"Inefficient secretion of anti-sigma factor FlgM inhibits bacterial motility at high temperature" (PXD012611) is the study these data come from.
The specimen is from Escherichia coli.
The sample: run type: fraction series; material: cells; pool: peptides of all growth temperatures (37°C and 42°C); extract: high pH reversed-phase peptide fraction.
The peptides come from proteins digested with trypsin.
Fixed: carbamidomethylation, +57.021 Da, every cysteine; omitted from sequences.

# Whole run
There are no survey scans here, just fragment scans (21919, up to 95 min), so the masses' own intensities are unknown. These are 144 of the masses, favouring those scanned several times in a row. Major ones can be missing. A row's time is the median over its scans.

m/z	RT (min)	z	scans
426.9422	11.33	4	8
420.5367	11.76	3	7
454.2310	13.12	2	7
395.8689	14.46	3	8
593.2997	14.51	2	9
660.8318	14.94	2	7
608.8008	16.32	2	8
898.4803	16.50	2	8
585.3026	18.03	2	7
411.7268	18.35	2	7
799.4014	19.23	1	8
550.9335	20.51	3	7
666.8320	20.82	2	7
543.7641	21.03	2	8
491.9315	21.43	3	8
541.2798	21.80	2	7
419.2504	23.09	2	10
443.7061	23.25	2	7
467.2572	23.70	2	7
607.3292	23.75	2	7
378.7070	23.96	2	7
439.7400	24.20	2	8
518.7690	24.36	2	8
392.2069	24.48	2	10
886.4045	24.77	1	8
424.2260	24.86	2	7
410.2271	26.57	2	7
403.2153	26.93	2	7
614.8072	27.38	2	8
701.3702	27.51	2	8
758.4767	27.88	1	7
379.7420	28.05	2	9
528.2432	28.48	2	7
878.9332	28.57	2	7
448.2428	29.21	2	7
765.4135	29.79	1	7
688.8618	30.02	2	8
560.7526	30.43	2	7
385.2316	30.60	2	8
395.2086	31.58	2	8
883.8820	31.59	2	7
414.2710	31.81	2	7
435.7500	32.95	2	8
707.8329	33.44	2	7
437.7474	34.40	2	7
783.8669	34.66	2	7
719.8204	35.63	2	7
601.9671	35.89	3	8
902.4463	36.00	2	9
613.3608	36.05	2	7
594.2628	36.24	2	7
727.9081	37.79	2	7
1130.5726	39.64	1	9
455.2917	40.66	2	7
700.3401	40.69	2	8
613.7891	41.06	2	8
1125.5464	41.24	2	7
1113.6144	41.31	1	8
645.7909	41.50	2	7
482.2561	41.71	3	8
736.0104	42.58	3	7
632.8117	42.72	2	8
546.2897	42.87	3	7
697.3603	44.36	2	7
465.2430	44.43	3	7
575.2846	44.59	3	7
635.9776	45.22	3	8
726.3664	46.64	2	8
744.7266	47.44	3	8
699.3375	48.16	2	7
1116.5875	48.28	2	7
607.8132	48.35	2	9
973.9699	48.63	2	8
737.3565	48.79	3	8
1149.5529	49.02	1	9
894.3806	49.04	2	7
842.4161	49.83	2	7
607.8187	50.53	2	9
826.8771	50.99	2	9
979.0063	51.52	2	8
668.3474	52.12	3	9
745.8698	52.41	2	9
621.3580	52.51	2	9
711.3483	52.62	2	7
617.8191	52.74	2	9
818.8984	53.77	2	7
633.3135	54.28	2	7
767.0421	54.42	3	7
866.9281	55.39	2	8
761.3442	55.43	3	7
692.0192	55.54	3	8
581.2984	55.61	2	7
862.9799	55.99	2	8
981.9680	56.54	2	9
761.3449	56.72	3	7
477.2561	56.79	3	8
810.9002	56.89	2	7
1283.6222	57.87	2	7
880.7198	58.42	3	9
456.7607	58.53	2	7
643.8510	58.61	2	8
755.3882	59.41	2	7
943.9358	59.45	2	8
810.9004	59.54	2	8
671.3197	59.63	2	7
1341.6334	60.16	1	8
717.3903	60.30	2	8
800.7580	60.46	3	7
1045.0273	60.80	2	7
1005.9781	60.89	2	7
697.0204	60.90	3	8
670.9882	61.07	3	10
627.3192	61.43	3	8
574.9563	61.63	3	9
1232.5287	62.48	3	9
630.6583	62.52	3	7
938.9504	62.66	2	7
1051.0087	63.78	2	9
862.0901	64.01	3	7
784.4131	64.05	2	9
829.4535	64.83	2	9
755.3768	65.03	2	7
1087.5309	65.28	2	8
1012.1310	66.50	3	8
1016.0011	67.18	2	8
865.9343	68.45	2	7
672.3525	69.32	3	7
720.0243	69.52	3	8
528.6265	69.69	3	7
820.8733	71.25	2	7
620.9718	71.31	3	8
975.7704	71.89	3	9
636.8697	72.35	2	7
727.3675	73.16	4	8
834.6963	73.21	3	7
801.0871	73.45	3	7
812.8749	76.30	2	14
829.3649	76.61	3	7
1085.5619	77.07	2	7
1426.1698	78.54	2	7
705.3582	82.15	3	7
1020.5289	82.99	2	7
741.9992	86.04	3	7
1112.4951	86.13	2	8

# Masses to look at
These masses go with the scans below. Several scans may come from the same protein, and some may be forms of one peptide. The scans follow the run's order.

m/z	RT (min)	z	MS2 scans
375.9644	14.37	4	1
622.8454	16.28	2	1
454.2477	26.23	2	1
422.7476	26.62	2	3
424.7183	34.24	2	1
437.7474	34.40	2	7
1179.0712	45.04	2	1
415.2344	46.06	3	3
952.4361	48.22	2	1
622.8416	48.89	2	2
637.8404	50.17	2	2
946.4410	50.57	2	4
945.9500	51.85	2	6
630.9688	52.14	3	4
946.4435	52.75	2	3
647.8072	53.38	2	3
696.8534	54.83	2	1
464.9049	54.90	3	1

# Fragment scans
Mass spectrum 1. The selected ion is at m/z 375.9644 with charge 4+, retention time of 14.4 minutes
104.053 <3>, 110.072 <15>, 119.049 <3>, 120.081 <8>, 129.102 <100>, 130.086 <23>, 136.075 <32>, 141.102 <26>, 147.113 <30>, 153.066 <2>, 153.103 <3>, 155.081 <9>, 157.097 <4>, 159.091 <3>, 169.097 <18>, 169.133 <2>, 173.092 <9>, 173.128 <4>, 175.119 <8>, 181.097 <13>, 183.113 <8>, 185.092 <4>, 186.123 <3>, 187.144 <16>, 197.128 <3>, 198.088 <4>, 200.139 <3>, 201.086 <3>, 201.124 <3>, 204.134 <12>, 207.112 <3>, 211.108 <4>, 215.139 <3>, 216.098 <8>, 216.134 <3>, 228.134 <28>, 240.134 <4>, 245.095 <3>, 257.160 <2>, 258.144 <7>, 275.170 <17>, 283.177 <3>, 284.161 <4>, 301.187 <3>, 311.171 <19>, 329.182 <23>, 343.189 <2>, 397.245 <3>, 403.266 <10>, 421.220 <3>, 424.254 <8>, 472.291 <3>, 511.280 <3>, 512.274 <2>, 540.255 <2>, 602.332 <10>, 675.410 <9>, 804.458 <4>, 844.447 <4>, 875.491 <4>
Assignments: 147.113 is y1+ | 204.134 is y2+ | 275.170 is y3+ | 403.266 is y4+ | 675.410 is y7+ | 804.458 is y8+ | 875.491 is y9+ | 228.134 is b2+ | 329.182 is b3+ | 129.102 is y1-H2O+ | 130.086 is y1-NH3+ | 186.123 is y2-H2O+ | 257.160 is y3-H2O+ | 258.144 is y3-NH3+ | 211.108 is b2-NH3+ | 311.171 is b3-H2O+ | 424.254 is b4-H2O+ | 512.274 is b5-NH3+ | 200.139 is a2+ | 301.187 is a3+
Putative peptide: LNTLSPAEGSKKAGK
Confidence: 0.99
Runners-up: none close
From: Large ribosomal subunit protein uL15 (rplO, P02413)

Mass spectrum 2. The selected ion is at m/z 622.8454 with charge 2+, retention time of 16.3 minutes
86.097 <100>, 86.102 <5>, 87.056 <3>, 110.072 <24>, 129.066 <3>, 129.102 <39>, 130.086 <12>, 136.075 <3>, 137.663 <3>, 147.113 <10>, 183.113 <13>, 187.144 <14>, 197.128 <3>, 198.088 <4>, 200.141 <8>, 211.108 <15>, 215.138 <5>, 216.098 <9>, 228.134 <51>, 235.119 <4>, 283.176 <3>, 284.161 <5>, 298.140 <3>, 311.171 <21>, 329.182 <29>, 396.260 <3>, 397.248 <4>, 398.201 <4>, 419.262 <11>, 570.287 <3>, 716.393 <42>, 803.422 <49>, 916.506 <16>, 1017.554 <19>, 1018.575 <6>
Against scan 1, the neutral mass is about 256.15 Da lighter. Shared peaks include that scan's b2+, b3+ and y1+. Shifted by that mass: that scan's y7+ to 419.262 (y4+ here).
Assignments: 147.113 is y1+ | 419.262 is y4+ | 716.393 is y7+ | 803.422 is y8+ | 916.506 is y9+ | 1017.554 is y10+ | 228.134 is b2+ | 329.182 is b3+ | 129.102 is y1-H2O+ | 130.086 is y1-NH3+ | 211.108 is b2-NH3+ | 311.171 is b3-H2O+ | 200.141 is a2+ | 187.144 is internal-TL-CO | 197.128 is internal-TL-H2O | 198.088 is internal-NT-H2O | 215.138 is internal-TL | 216.098 is internal-NT | 298.140 is internal-PAE | 570.287 is internal-PAEGSK | 86.097 is immonium L/I | 87.056 is immonium N
Putative peptide: LNTLSPAEGSKK
Confidence: 0.99
Runners-up: none close
From: Large ribosomal subunit protein uL15 (rplO, P02413)

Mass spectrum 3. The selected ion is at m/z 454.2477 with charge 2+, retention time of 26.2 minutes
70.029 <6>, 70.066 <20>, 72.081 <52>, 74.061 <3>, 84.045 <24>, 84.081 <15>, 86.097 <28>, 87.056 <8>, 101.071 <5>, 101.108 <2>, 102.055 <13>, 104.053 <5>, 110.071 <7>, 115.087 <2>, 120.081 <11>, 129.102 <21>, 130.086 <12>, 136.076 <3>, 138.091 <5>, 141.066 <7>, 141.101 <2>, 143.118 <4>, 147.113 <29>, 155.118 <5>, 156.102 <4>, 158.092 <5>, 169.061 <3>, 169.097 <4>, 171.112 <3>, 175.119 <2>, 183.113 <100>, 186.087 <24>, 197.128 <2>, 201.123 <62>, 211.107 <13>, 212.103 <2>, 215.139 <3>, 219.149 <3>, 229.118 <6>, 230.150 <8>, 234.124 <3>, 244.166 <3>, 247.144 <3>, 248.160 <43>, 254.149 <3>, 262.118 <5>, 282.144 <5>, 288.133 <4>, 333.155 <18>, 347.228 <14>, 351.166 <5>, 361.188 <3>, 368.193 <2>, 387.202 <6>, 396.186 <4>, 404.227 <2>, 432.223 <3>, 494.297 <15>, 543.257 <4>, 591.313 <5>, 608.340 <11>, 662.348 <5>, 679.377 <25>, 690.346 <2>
Assignments: 147.113 is y1+ | 248.160 is y2+ | 347.228 is y3+ | 494.297 is y4+ | 608.340 is y5+ | 679.377 is y6+ | 229.118 is b2+ | 129.102 is y1-H2O+ | 130.086 is y1-NH3+ | 230.150 is y2-H2O+ | 591.313 is y5-NH3+ | 662.348 is y6-NH3+ | 211.107 is b2-H2O+ | 282.144 is b3-H2O+ | 396.186 is b4-H2O+ | 543.257 is b5-H2O+ | 102.055 is a1+ | 201.123 is a2+ | 143.118 is internal-VA-CO | 158.092 is internal-AN-CO | 171.112 is internal-VA | 186.087 is internal-AN | 219.149 is internal-FV-CO | 234.124 is internal-NF-CO | 247.144 is internal-FV | 262.118 is internal-NF | 333.155 is internal-ANF | 361.188 is internal-NFV | 432.223 is internal-VANF | 72.081 is immonium V | 74.061 is immonium T | 84.045 is immonium E-H2O | 84.081 is immonium K-NH3 | 87.056 is immonium N | 101.108 is immonium K | 120.081 is immonium F
Putative peptide: EVANFVTK
Confidence: 0.99
Runners-up: none close
From: Sugar phosphatase YidA (yidA, P0A8Y5)

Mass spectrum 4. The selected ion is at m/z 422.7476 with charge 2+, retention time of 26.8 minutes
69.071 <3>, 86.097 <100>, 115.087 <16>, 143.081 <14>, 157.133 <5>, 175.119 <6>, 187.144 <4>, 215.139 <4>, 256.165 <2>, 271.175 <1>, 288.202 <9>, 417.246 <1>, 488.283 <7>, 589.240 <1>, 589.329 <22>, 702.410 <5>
Assignments: 175.119 is y1+ | 288.202 is y2+ | 417.246 is y3+ | 488.283 is y4+ | 589.329 is y5+ | 702.410 is y6+ | 143.081 is b2+ | 256.165 is b3+ | 271.175 is y2-NH3+ | 115.087 is a2+ | 187.144 is internal-IT-CO | 215.139 is internal-IT | 86.097 is immonium L/I
Putative peptide: AAITAEIR
Confidence: 0.95
Runners-up: none close
From: Large ribosomal subunit protein uL15 (rplO, P02413) (or a close relative)

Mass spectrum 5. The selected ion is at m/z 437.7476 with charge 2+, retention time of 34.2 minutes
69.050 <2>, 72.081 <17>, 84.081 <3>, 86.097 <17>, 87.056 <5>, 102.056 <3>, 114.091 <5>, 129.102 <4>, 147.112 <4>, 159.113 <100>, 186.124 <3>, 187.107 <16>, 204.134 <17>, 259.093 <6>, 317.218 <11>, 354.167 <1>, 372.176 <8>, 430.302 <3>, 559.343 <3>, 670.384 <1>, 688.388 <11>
Assignments: 147.112 is y1+ | 204.134 is y2+ | 317.218 is y3+ | 430.302 is y4+ | 559.343 is y5+ | 688.388 is y6+ | 187.107 is b2+ | 129.102 is y1-H2O+ | 186.124 is y2-H2O+ | 159.113 is a2+ | 259.093 is internal-EE | 354.167 is internal-EEI-H2O | 372.176 is internal-EEI | 72.081 is immonium V | 84.081 is immonium K-NH3 | 86.097 is immonium L/I | 102.056 is immonium E
Putative peptide: SVEEILGK
Confidence: 0.99
Runners-up: none close
From: Small ribosomal subunit protein uS5 (rpsE, P0A7W3)

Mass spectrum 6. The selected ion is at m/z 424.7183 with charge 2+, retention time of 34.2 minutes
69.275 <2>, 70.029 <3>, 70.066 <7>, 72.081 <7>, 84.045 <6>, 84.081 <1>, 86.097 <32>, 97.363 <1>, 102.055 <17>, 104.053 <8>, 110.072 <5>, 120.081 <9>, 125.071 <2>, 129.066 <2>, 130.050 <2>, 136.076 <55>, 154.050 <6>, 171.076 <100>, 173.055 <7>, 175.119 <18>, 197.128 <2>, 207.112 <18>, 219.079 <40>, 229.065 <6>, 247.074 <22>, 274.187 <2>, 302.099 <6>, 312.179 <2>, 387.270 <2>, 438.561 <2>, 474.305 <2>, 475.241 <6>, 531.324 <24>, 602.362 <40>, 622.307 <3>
Assignments: 175.119 is y1+ | 274.187 is y2+ | 602.362 is y5+ | 247.074 is b2+ | 229.065 is b2-H2O+ | 219.079 is a2+ | 72.081 is immonium V | 86.097 is immonium L/I | 104.053 is immonium M
Putative peptide: DMNITVR
Confidence: 0.70
Runners-up: none close
From: Porcine attaching-effacing associated protein Paa/adherence factor AdfO (paa, Q7DBL3), if the peptide is right

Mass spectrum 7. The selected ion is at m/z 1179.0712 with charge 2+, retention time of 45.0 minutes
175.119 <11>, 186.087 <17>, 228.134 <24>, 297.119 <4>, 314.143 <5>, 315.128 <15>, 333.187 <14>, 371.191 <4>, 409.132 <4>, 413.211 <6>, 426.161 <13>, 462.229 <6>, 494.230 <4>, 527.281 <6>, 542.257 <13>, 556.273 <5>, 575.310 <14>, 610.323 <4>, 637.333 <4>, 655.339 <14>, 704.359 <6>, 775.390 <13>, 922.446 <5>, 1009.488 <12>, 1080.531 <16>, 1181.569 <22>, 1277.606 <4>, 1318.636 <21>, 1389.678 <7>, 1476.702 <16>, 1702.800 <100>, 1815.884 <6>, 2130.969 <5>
Assignments: 175.119 is y1+ | 333.187 is y3+ | 462.229 is y4+ | 575.310 is y5+ | 704.359 is y6+ | 775.390 is y7+ | 922.446 is y8+ | 1009.488 is y9+ | 1080.531 is y10+ | 1181.569 is y11+ | 1318.636 is y12+ | 1389.678 is y13+ | 1476.702 is y14+ | 1702.800 is y16+ | 1815.884 is y17+ | 228.134 is b2+ | 413.211 is b4+ | 542.257 is b5+ | 655.339 is b6+ | 1277.606 is b12+ | 637.333 is b6-H2O+ | 186.087 is internal-QG | 297.119 is internal-GQE-H2O | 314.143 is internal-QGQ | 315.128 is internal-GQE | 371.191 is internal-QEL
Putative peptide: VQGQELPESAHTASFAEIESAR
Confidence: 0.99
Runners-up: none close
From: Dihydrofolate synthase/folylpolyglutamate synthase (folC, P08192)

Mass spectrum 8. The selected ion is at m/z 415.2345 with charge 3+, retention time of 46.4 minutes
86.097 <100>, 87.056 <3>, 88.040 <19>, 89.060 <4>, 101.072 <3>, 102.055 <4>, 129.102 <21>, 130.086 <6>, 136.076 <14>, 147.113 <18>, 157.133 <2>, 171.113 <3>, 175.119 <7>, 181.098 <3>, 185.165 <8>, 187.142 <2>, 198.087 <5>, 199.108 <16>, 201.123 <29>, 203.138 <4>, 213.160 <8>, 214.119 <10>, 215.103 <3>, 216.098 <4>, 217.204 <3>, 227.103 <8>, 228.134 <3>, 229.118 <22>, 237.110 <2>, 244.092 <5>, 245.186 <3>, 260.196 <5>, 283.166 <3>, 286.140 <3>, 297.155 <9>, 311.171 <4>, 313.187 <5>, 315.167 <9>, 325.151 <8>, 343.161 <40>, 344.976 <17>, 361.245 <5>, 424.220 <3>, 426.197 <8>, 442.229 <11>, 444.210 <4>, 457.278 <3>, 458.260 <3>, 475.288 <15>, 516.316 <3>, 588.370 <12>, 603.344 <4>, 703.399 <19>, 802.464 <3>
Assignments: 147.113 is y1+ | 260.196 is y2+ | 361.245 is y3+ | 475.288 is y4+ | 588.370 is y5+ | 703.399 is y6+ | 802.464 is y7+ | 229.118 is b2+ | 286.140 is b3+ | 343.161 is b4+ | 442.229 is b5+ | 129.102 is y1-H2O+ | 130.086 is y1-NH3+ | 457.278 is y4-H2O+ | 458.260 is y4-NH3+ | 325.151 is b4-H2O+ | 424.220 is b5-H2O+ | 201.123 is a2+ | 315.167 is a4+ | 198.087 is internal-NT-H2O | 214.119 is internal-GGV | 215.103 is internal-VD | 216.098 is internal-NT | 228.134 is internal-LN | 244.092 is internal-EGG | 313.187 is internal-GGVV | 444.210 is internal-DLNT | 86.097 is immonium L/I | 87.056 is immonium N | 88.040 is immonium D | 102.055 is immonium E
Putative peptide: VEGGVVDLNTLK
Confidence: 0.99
Runners-up: none close
From: Large ribosomal subunit protein uL15 (rplO, P02413)

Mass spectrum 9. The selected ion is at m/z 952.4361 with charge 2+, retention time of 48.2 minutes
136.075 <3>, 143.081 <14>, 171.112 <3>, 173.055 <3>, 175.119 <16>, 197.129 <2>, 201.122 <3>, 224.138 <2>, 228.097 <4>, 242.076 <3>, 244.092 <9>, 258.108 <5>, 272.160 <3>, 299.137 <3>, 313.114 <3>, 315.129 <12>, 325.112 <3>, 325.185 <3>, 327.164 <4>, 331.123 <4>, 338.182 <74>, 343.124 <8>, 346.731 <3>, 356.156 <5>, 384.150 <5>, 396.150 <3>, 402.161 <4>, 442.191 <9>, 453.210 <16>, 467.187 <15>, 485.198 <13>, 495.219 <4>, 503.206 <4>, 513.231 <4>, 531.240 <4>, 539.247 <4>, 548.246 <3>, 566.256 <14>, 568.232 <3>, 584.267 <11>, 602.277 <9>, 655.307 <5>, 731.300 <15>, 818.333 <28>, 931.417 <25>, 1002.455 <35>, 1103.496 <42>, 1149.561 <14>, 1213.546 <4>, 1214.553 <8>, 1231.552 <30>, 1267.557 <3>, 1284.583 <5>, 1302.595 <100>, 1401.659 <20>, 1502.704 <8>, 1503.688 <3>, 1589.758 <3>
Assignments: 175.119 is y1+ | 338.182 is y2+ | 453.210 is y3+ | 568.232 is y4+ | 731.300 is y5+ | 818.333 is y6+ | 931.417 is y7+ | 1002.455 is y8+ | 1103.496 is y9+ | 1231.552 is y10+ | 1302.595 is y11+ | 1401.659 is y12+ | 1502.704 is y13+ | 1589.758 is y14+ | 143.081 is b2+ | 258.108 is b3+ | 315.129 is b4+ | 402.161 is b5+ | 503.206 is b6+ | 602.277 is b7+ | 1213.546 is y10-H2O+ | 1284.583 is y11-H2O+ | 384.150 is b5-H2O+ | 485.198 is b6-H2O+ | 584.267 is b7-H2O+ | 655.307 is b8-H2O+ | 171.112 is internal-VA | 173.055 is internal-DG | 201.122 is internal-TV | 244.092 is internal-ADG | 272.160 is internal-TVA | 331.123 is internal-ADGS | 136.075 is immonium Y
Putative peptide: AADGSTVAQTALSYDDYR
Confidence: 0.99
Runners-up: none close
From: Sugar phosphatase YidA (yidA, P0A8Y5)

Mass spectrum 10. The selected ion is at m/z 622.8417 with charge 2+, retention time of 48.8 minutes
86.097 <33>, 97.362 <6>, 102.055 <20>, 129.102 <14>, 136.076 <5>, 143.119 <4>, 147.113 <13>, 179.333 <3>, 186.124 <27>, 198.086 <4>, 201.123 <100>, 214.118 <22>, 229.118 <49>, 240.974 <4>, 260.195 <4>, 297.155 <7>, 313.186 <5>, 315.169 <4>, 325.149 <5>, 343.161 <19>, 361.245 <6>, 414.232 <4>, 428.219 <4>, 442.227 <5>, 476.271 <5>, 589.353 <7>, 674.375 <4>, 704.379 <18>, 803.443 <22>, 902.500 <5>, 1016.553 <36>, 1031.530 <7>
Against scan 8, this peptide measures about 0.99 Da heavier. Recurring here: scan 8's b2+, b4+, b5+, y1+, y2+ and y3+. Shifted by that mass: that scan's y4+ to 476.271, y5+ to 589.353, y6+ to 704.379, y7+ to 803.443.
Assignments: 147.113 is y1+ | 260.195 is y2+ | 361.245 is y3+ | 476.271 is y4+ | 589.353 is y5+ | 704.379 is y6+ | 803.443 is y7+ | 1016.553 is y10+ | 229.118 is b2+ | 343.161 is b4+ | 442.227 is b5+ | 129.102 is y1-H2O+ | 325.149 is b4-H2O+ | 201.123 is a2+ | 414.232 is a5+ | 214.118 is internal-GGV | 313.186 is internal-GGVV | 86.097 is immonium L/I | 102.055 is immonium E
Putative peptide: VEGGVVDLN[Deamidated]TLK
Confidence: 0.99
Runners-up: none close
From: Large ribosomal subunit protein uL15 (rplO, P02413)

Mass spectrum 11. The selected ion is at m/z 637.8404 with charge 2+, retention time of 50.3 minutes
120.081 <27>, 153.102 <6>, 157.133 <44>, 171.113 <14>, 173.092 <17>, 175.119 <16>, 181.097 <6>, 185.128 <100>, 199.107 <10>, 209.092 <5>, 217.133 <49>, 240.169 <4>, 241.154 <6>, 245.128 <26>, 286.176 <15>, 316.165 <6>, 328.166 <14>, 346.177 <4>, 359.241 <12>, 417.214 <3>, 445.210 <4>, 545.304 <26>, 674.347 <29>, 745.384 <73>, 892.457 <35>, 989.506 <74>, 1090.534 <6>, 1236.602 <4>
Assignments: 175.119 is y1+ | 359.241 is y3+ | 545.304 is y5+ | 674.347 is y6+ | 745.384 is y7+ | 892.457 is y8+ | 989.506 is y9+ | 185.128 is b2+ | 286.176 is b3+ | 157.133 is a2+ | 171.113 is internal-TP-CO | 173.092 is internal-AT | 181.097 is internal-TP-H2O | 199.107 is internal-TP | 217.133 is internal-PF-CO | 245.128 is internal-PF | 316.165 is internal-PFA | 328.166 is internal-TPF-H2O | 346.177 is internal-TPF | 417.214 is internal-ATPF | 445.210 is internal-PFAE | 120.081 is immonium F
Putative peptide: LATPFAEGEALR
Confidence: 0.99
Runners-up: none close
From: Uncharacterized protein YbiB (ybiB, P30177)

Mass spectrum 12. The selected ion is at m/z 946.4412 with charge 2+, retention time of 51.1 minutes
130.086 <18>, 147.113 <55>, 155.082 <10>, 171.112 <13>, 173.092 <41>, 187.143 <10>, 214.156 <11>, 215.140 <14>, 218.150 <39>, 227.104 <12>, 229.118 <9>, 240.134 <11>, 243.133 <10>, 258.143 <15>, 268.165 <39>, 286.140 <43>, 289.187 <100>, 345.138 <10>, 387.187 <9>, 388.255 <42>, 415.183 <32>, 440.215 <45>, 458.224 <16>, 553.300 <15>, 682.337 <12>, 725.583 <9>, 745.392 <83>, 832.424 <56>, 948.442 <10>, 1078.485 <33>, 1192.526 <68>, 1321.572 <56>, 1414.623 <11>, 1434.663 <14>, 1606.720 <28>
Assignments: 147.113 is y1+ | 218.150 is y2+ | 289.187 is y3+ | 388.255 is y4+ | 745.392 is y7+ | 832.424 is y8+ | 1078.485 is y10+ | 1192.526 is y11+ | 1321.572 is y12+ | 1434.663 is y13+ | 1606.720 is y15+ | 173.092 is b2+ | 458.224 is b5+ | 130.086 is y1-NH3+ | 155.082 is b2-H2O+ | 268.165 is b3-H2O+ | 440.215 is b5-H2O+ | 553.300 is b6-H2O+ | 682.337 is b7-H2O+ | 171.112 is internal-GL | 187.143 is internal-TI-CO | 215.140 is internal-TI | 227.104 is internal-PE | 229.118 is internal-ID | 243.133 is internal-LE | 286.140 is internal-IDG | 387.187 is internal-TIDG | 415.183 is internal-DGLE
Putative peptide: ATIDGLENMN[Deamidated]SPEMVAAK
Confidence: 0.95
Runners-up: none close
From: Small ribosomal subunit protein uS5 (rpsE, P0A7W3)

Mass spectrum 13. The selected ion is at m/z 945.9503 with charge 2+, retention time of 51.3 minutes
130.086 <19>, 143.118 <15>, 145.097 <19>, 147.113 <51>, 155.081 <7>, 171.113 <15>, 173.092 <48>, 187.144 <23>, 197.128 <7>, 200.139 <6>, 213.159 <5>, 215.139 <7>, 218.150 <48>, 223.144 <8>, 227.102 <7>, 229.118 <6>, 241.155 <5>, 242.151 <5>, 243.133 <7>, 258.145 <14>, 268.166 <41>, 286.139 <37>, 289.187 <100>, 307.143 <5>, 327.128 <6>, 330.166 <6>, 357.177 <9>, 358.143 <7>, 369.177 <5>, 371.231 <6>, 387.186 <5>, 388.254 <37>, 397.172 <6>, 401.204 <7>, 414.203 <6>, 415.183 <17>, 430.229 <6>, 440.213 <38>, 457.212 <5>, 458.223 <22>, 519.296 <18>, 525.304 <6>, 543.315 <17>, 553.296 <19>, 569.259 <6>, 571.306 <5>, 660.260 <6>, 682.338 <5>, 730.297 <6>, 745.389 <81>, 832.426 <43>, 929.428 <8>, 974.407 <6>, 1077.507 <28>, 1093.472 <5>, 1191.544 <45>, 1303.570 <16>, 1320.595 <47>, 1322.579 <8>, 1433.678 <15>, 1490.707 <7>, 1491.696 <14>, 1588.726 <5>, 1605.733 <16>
Relative to scan 12, this peptide measures about 0.98 Da lighter. The peaks in common include scan 12's b2+, b5+, y1+, y2+, y3+, y4+, y7+ and y8+. Shifted by that mass: that scan's y10+ to 1077.507, y11+ to 1191.544, y12+ to 1320.595, y13+ to 1433.678, y15+ to 1605.733.
Assignments: 147.113 is y1+ | 218.150 is y2+ | 289.187 is y3+ | 388.254 is y4+ | 519.296 is y5+ | 745.389 is y7+ | 832.426 is y8+ | 1077.507 is y10+ | 1191.544 is y11+ | 1320.595 is y12+ | 1433.678 is y13+ | 1490.707 is y14+ | 1605.733 is y15+ | 173.092 is b2+ | 401.204 is b4+ | 458.223 is b5+ | 571.306 is b6+ | 130.086 is y1-NH3+ | 200.139 is y2-H2O+ | 371.231 is y4-NH3+ | 1303.570 is y12-NH3+ | 155.081 is b2-H2O+ | 268.166 is b3-H2O+ | 440.213 is b5-H2O+ | 553.296 is b6-H2O+ | 682.338 is b7-H2O+ | 145.097 is a2+ | 430.229 is a5+ | 543.315 is a6+ | 143.118 is internal-GL-CO | 171.113 is internal-GL | 187.144 is internal-TI-CO | 197.128 is internal-TI-H2O | 215.139 is internal-TI | 227.102 is internal-PE | 229.118 is internal-ID | 242.151 is internal-VAA | 243.133 is internal-LE | 286.139 is internal-IDG | 330.166 is internal-TID | 357.177 is internal-LEN | 358.143 is internal-PEM | 387.186 is internal-TIDG | 415.183 is internal-DGLE | 457.212 is internal-PEMV
Putative peptide: ATIDGLENMNSPEMVAAK
Confidence: 0.99
Runners-up: none close
From: Small ribosomal subunit protein uS5 (rpsE, P0A7W3)

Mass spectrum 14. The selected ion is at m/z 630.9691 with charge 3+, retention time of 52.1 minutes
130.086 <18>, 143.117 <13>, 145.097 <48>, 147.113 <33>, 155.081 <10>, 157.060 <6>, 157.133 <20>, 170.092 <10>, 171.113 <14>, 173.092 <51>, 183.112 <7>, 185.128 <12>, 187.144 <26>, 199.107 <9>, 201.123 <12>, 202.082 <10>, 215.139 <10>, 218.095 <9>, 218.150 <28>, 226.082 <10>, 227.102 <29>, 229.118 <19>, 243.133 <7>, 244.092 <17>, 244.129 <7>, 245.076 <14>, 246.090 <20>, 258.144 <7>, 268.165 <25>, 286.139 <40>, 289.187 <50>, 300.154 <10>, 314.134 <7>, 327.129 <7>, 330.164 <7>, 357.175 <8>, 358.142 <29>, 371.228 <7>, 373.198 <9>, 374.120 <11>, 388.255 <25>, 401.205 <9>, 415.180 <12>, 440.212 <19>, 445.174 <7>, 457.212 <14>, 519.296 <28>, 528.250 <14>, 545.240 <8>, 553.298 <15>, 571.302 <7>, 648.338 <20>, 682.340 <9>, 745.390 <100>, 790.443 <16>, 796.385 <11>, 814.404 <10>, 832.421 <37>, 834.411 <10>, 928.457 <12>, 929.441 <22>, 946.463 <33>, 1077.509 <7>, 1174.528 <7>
The same neutral mass as scan 13, in a different charge state. Recurring here: that scan's y1+, y2+, y3+, y4+, y5+, y7+, y8+ and y10+.
Assignments: 147.113 is y1+ | 218.150 is y2+ | 289.187 is y3+ | 145.097 is y3++ | 388.255 is y4+ | 519.296 is y5+ | 648.338 is y6+ | 745.390 is y7+ | 373.198 is y7++ | 832.421 is y8+ | 946.463 is y9+ | 1077.509 is y10+ | 173.092 is b2+ | 401.205 is b4+ | 571.302 is b6+ | 130.086 is y1-NH3+ | 201.123 is y2-NH3+ | 371.228 is y4-NH3+ | 928.457 is y9-H2O+ | 929.441 is y9-NH3+ | 1174.528 is y11-NH3+ | 155.081 is b2-H2O+ | 268.165 is b3-H2O+ | 440.212 is b5-H2O+ | 553.298 is b6-H2O+ | 682.340 is b7-H2O+ | 796.385 is b8-H2O+ | 143.117 is internal-GL-CO | 171.113 is internal-GL | 187.144 is internal-TI-CO | 199.107 is internal-PE-CO | 202.082 is internal-NS | 215.139 is internal-TI | 218.095 is internal-NM-CO | 226.082 is internal-EN-H2O | 227.102 is internal-PE | 229.118 is internal-ID | 243.133 is internal-LE | 244.092 is internal-EN | 246.090 is internal-NM | 286.139 is internal-IDG | 300.154 is internal-GLE | 314.134 is internal-SPE | 330.164 is internal-TID | 357.175 is internal-LEN | 358.142 is internal-PEM | 415.180 is internal-DGLE | 445.174 is internal-SPEM | 457.212 is internal-PEMV | 528.250 is internal-PEMVA
Putative peptide: ATIDGLENMNSPEMVAAK
Confidence: 0.99
Runners-up: none close
From: Small ribosomal subunit protein uS5 (rpsE, P0A7W3)

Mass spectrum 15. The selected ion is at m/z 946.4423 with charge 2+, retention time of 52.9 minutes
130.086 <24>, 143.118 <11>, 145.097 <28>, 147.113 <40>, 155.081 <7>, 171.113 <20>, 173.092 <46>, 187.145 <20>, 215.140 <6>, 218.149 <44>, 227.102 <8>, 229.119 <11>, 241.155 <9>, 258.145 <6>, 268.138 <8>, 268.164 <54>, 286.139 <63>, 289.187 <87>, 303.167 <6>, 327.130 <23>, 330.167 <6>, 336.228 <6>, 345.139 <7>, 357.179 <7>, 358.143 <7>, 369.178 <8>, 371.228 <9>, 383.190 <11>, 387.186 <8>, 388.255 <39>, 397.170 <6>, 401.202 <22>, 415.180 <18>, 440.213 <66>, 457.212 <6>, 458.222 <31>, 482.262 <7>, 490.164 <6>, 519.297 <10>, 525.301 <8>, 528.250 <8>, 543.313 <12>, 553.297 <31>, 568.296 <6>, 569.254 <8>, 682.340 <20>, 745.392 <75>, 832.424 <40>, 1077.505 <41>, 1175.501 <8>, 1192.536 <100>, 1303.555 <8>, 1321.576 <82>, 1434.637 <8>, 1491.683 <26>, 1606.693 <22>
The same precursor as scan 12, but 2 min later. A modification may sit on another residue here, which would move the fragments between the two sites. Shared peaks include that scan's y3+, y4+, y7+, y8+, y11+, y12+, y13+ and y15+.
Assignments: 147.113 is y1+ | 218.149 is y2+ | 289.187 is y3+ | 388.255 is y4+ | 519.297 is y5+ | 745.392 is y7+ | 832.424 is y8+ | 1077.505 is y10+ | 1192.536 is y11+ | 1321.576 is y12+ | 1434.637 is y13+ | 1491.683 is y14+ | 1606.693 is y15+ | 173.092 is b2+ | 401.202 is b4+ | 458.222 is b5+ | 130.086 is y1-NH3+ | 371.228 is y4-NH3+ | 1175.501 is y11-NH3+ | 1303.555 is y12-H2O+ | 155.081 is b2-H2O+ | 268.164 is b3-H2O+ | 383.190 is b4-H2O+ | 440.213 is b5-H2O+ | 553.297 is b6-H2O+ | 682.340 is b7-H2O+ | 145.097 is a2+ | 143.118 is internal-GL-CO | 171.113 is internal-GL | 187.145 is internal-TI-CO | 215.140 is internal-TI | 227.102 is internal-PE | 229.119 is internal-ID | 286.139 is internal-IDG | 330.167 is internal-TID | 358.143 is internal-PEM | 387.186 is internal-TIDG | 415.180 is internal-DGLE | 457.212 is internal-PEMV | 528.250 is internal-PEMVA
Putative peptide: ATIDGLEN[Deamidated]MNSPEMVAAK
Confidence: 0.90
Runners-up: ATIDGLENMN[Deamidated]SPEMVAAK (0.05)
These differ only in where the modification sits.
From: Small ribosomal subunit protein uS5 (rpsE, P0A7W3)

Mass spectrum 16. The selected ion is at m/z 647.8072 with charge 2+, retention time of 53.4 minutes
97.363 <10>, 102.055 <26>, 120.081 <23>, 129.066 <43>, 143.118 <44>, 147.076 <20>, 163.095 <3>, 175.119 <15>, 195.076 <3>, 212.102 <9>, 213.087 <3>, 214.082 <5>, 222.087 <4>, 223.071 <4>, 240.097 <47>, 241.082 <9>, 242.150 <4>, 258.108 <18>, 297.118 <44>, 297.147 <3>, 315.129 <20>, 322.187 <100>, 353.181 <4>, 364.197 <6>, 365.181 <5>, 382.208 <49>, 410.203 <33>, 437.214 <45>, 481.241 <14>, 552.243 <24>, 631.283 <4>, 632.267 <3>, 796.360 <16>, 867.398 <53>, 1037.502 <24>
Assignments: no assignments
Putative peptide: not identified

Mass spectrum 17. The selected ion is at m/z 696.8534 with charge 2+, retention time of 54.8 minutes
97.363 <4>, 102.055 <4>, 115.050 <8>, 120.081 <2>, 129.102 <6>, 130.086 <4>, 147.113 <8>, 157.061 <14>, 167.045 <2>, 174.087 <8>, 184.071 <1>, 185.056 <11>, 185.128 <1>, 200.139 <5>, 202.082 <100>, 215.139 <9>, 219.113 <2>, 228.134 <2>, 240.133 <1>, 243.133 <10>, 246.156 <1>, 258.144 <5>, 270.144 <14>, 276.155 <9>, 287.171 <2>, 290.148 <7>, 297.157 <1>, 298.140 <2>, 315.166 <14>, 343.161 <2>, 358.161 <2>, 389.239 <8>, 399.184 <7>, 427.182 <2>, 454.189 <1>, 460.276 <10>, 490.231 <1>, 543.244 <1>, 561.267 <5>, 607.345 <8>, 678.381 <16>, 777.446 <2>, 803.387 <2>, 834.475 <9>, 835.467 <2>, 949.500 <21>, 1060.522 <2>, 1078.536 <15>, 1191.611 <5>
Assignments: 147.113 is y1+ | 276.155 is y2+ | 389.239 is y3+ | 460.276 is y4+ | 607.345 is y5+ | 678.381 is y6+ | 777.446 is y7+ | 834.475 is y8+ | 949.500 is y9+ | 1078.536 is y10+ | 202.082 is b2+ | 315.166 is b3+ | 129.102 is y1-H2O+ | 130.086 is y1-NH3+ | 258.144 is y2-H2O+ | 1060.522 is y10-H2O+ | 184.071 is b2-H2O+ | 185.056 is b2-NH3+ | 297.157 is b3-H2O+ | 298.140 is b3-NH3+ | 427.182 is b4-NH3+ | 174.087 is a2+ | 287.171 is a3+ | 185.128 is internal-AI | 200.139 is internal-NL-CO | 215.139 is internal-LE-CO | 219.113 is internal-AF | 228.134 is internal-NL | 243.133 is internal-LE | 290.148 is internal-AFA | 343.161 is internal-DGVA | 358.161 is internal-LED | 102.055 is immonium E | 120.081 is immonium F
Putative peptide: SNLEDGVAFAIEK
Confidence: 0.99
Runners-up: none close
From: Sugar phosphatase YidA (yidA, P0A8Y5)

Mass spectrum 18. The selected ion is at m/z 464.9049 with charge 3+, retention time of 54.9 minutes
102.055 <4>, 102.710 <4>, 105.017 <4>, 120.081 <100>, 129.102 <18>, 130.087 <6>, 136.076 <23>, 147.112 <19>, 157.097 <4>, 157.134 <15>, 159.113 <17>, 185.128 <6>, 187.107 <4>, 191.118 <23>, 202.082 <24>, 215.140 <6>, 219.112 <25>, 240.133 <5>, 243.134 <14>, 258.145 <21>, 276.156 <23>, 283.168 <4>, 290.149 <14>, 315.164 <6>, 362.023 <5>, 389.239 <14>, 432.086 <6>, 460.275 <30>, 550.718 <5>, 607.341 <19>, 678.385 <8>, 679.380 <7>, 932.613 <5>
Same neutral mass as scan 17, at another charge and at about the same time. Shared peaks include that scan's b2+, b3+, y1+, y2+, y3+, y4+, y5+ and y6+.
Assignments: 147.112 is y1+ | 276.156 is y2+ | 389.239 is y3+ | 460.275 is y4+ | 607.341 is y5+ | 678.385 is y6+ | 202.082 is b2+ | 315.164 is b3+ | 129.102 is y1-H2O+ | 130.087 is y1-NH3+ | 258.145 is y2-H2O+ | 157.097 is internal-GV | 157.134 is internal-AI-CO | 185.128 is internal-AI | 191.118 is internal-AF-CO | 215.140 is internal-LE-CO | 219.112 is internal-AF | 243.134 is internal-LE | 290.149 is internal-AFA | 102.055 is immonium E | 120.081 is immonium F
Putative peptide: SNLEDGVAFAIEK
Confidence: 0.99
Runners-up: none close
From: Sugar phosphatase YidA (yidA, P0A8Y5)

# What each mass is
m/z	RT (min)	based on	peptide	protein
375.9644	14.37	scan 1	LNTLSPAEGSKKAGK	rplO
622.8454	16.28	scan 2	LNTLSPAEGSKK	rplO
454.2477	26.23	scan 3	EVANFVTK	yidA
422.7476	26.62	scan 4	AAITAEIR	rplO (or a close relative)
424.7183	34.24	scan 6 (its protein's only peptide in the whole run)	DMNITVR (uncertain)	paa, if the peptide is right (rests on one peptide)
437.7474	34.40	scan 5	SVEEILGK	rpsE
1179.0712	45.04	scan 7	VQGQELPESAHTASFAEIESAR	folC
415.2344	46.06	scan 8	VEGGVVDLNTLK	rplO
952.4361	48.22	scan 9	AADGSTVAQTALSYDDYR	yidA
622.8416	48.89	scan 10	VEGGVVDLN[Deamidated]TLK	rplO
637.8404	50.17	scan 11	LATPFAEGEALR	ybiB
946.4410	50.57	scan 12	ATIDGLENMN[Deamidated]SPEMVAAK	rpsE
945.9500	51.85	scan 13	ATIDGLENMNSPEMVAAK	rpsE
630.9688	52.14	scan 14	ATIDGLENMNSPEMVAAK	rpsE
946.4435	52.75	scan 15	ATIDGLEN[Deamidated]MNSPEMVAAK (site uncertain)	rpsE
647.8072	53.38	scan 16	unknown	-
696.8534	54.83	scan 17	SNLEDGVAFAIEK	yidA
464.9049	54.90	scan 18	SNLEDGVAFAIEK	yidA

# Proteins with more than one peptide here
- Scans 1, 2, 4, 8 and 10: 4 peptides of Large ribosomal subunit protein uL15 (rplO, P02413). These scans cover residues 3-17, 71-78 and 85-96 of its 144 residues. 1 of the peptides could also come from a close relative.
- Scans 3, 9, 17 and 18: 3 peptides of Sugar phosphatase YidA (yidA, P0A8Y5). These scans cover residues 77-94 and 246-266 of its 270 residues.
- Scans 5, 12, 13, 14 and 15: 2 peptides of Small ribosomal subunit protein uS5 (rpsE, P0A7W3). These scans cover residues 139-156 and 160-167 of its 167 residues.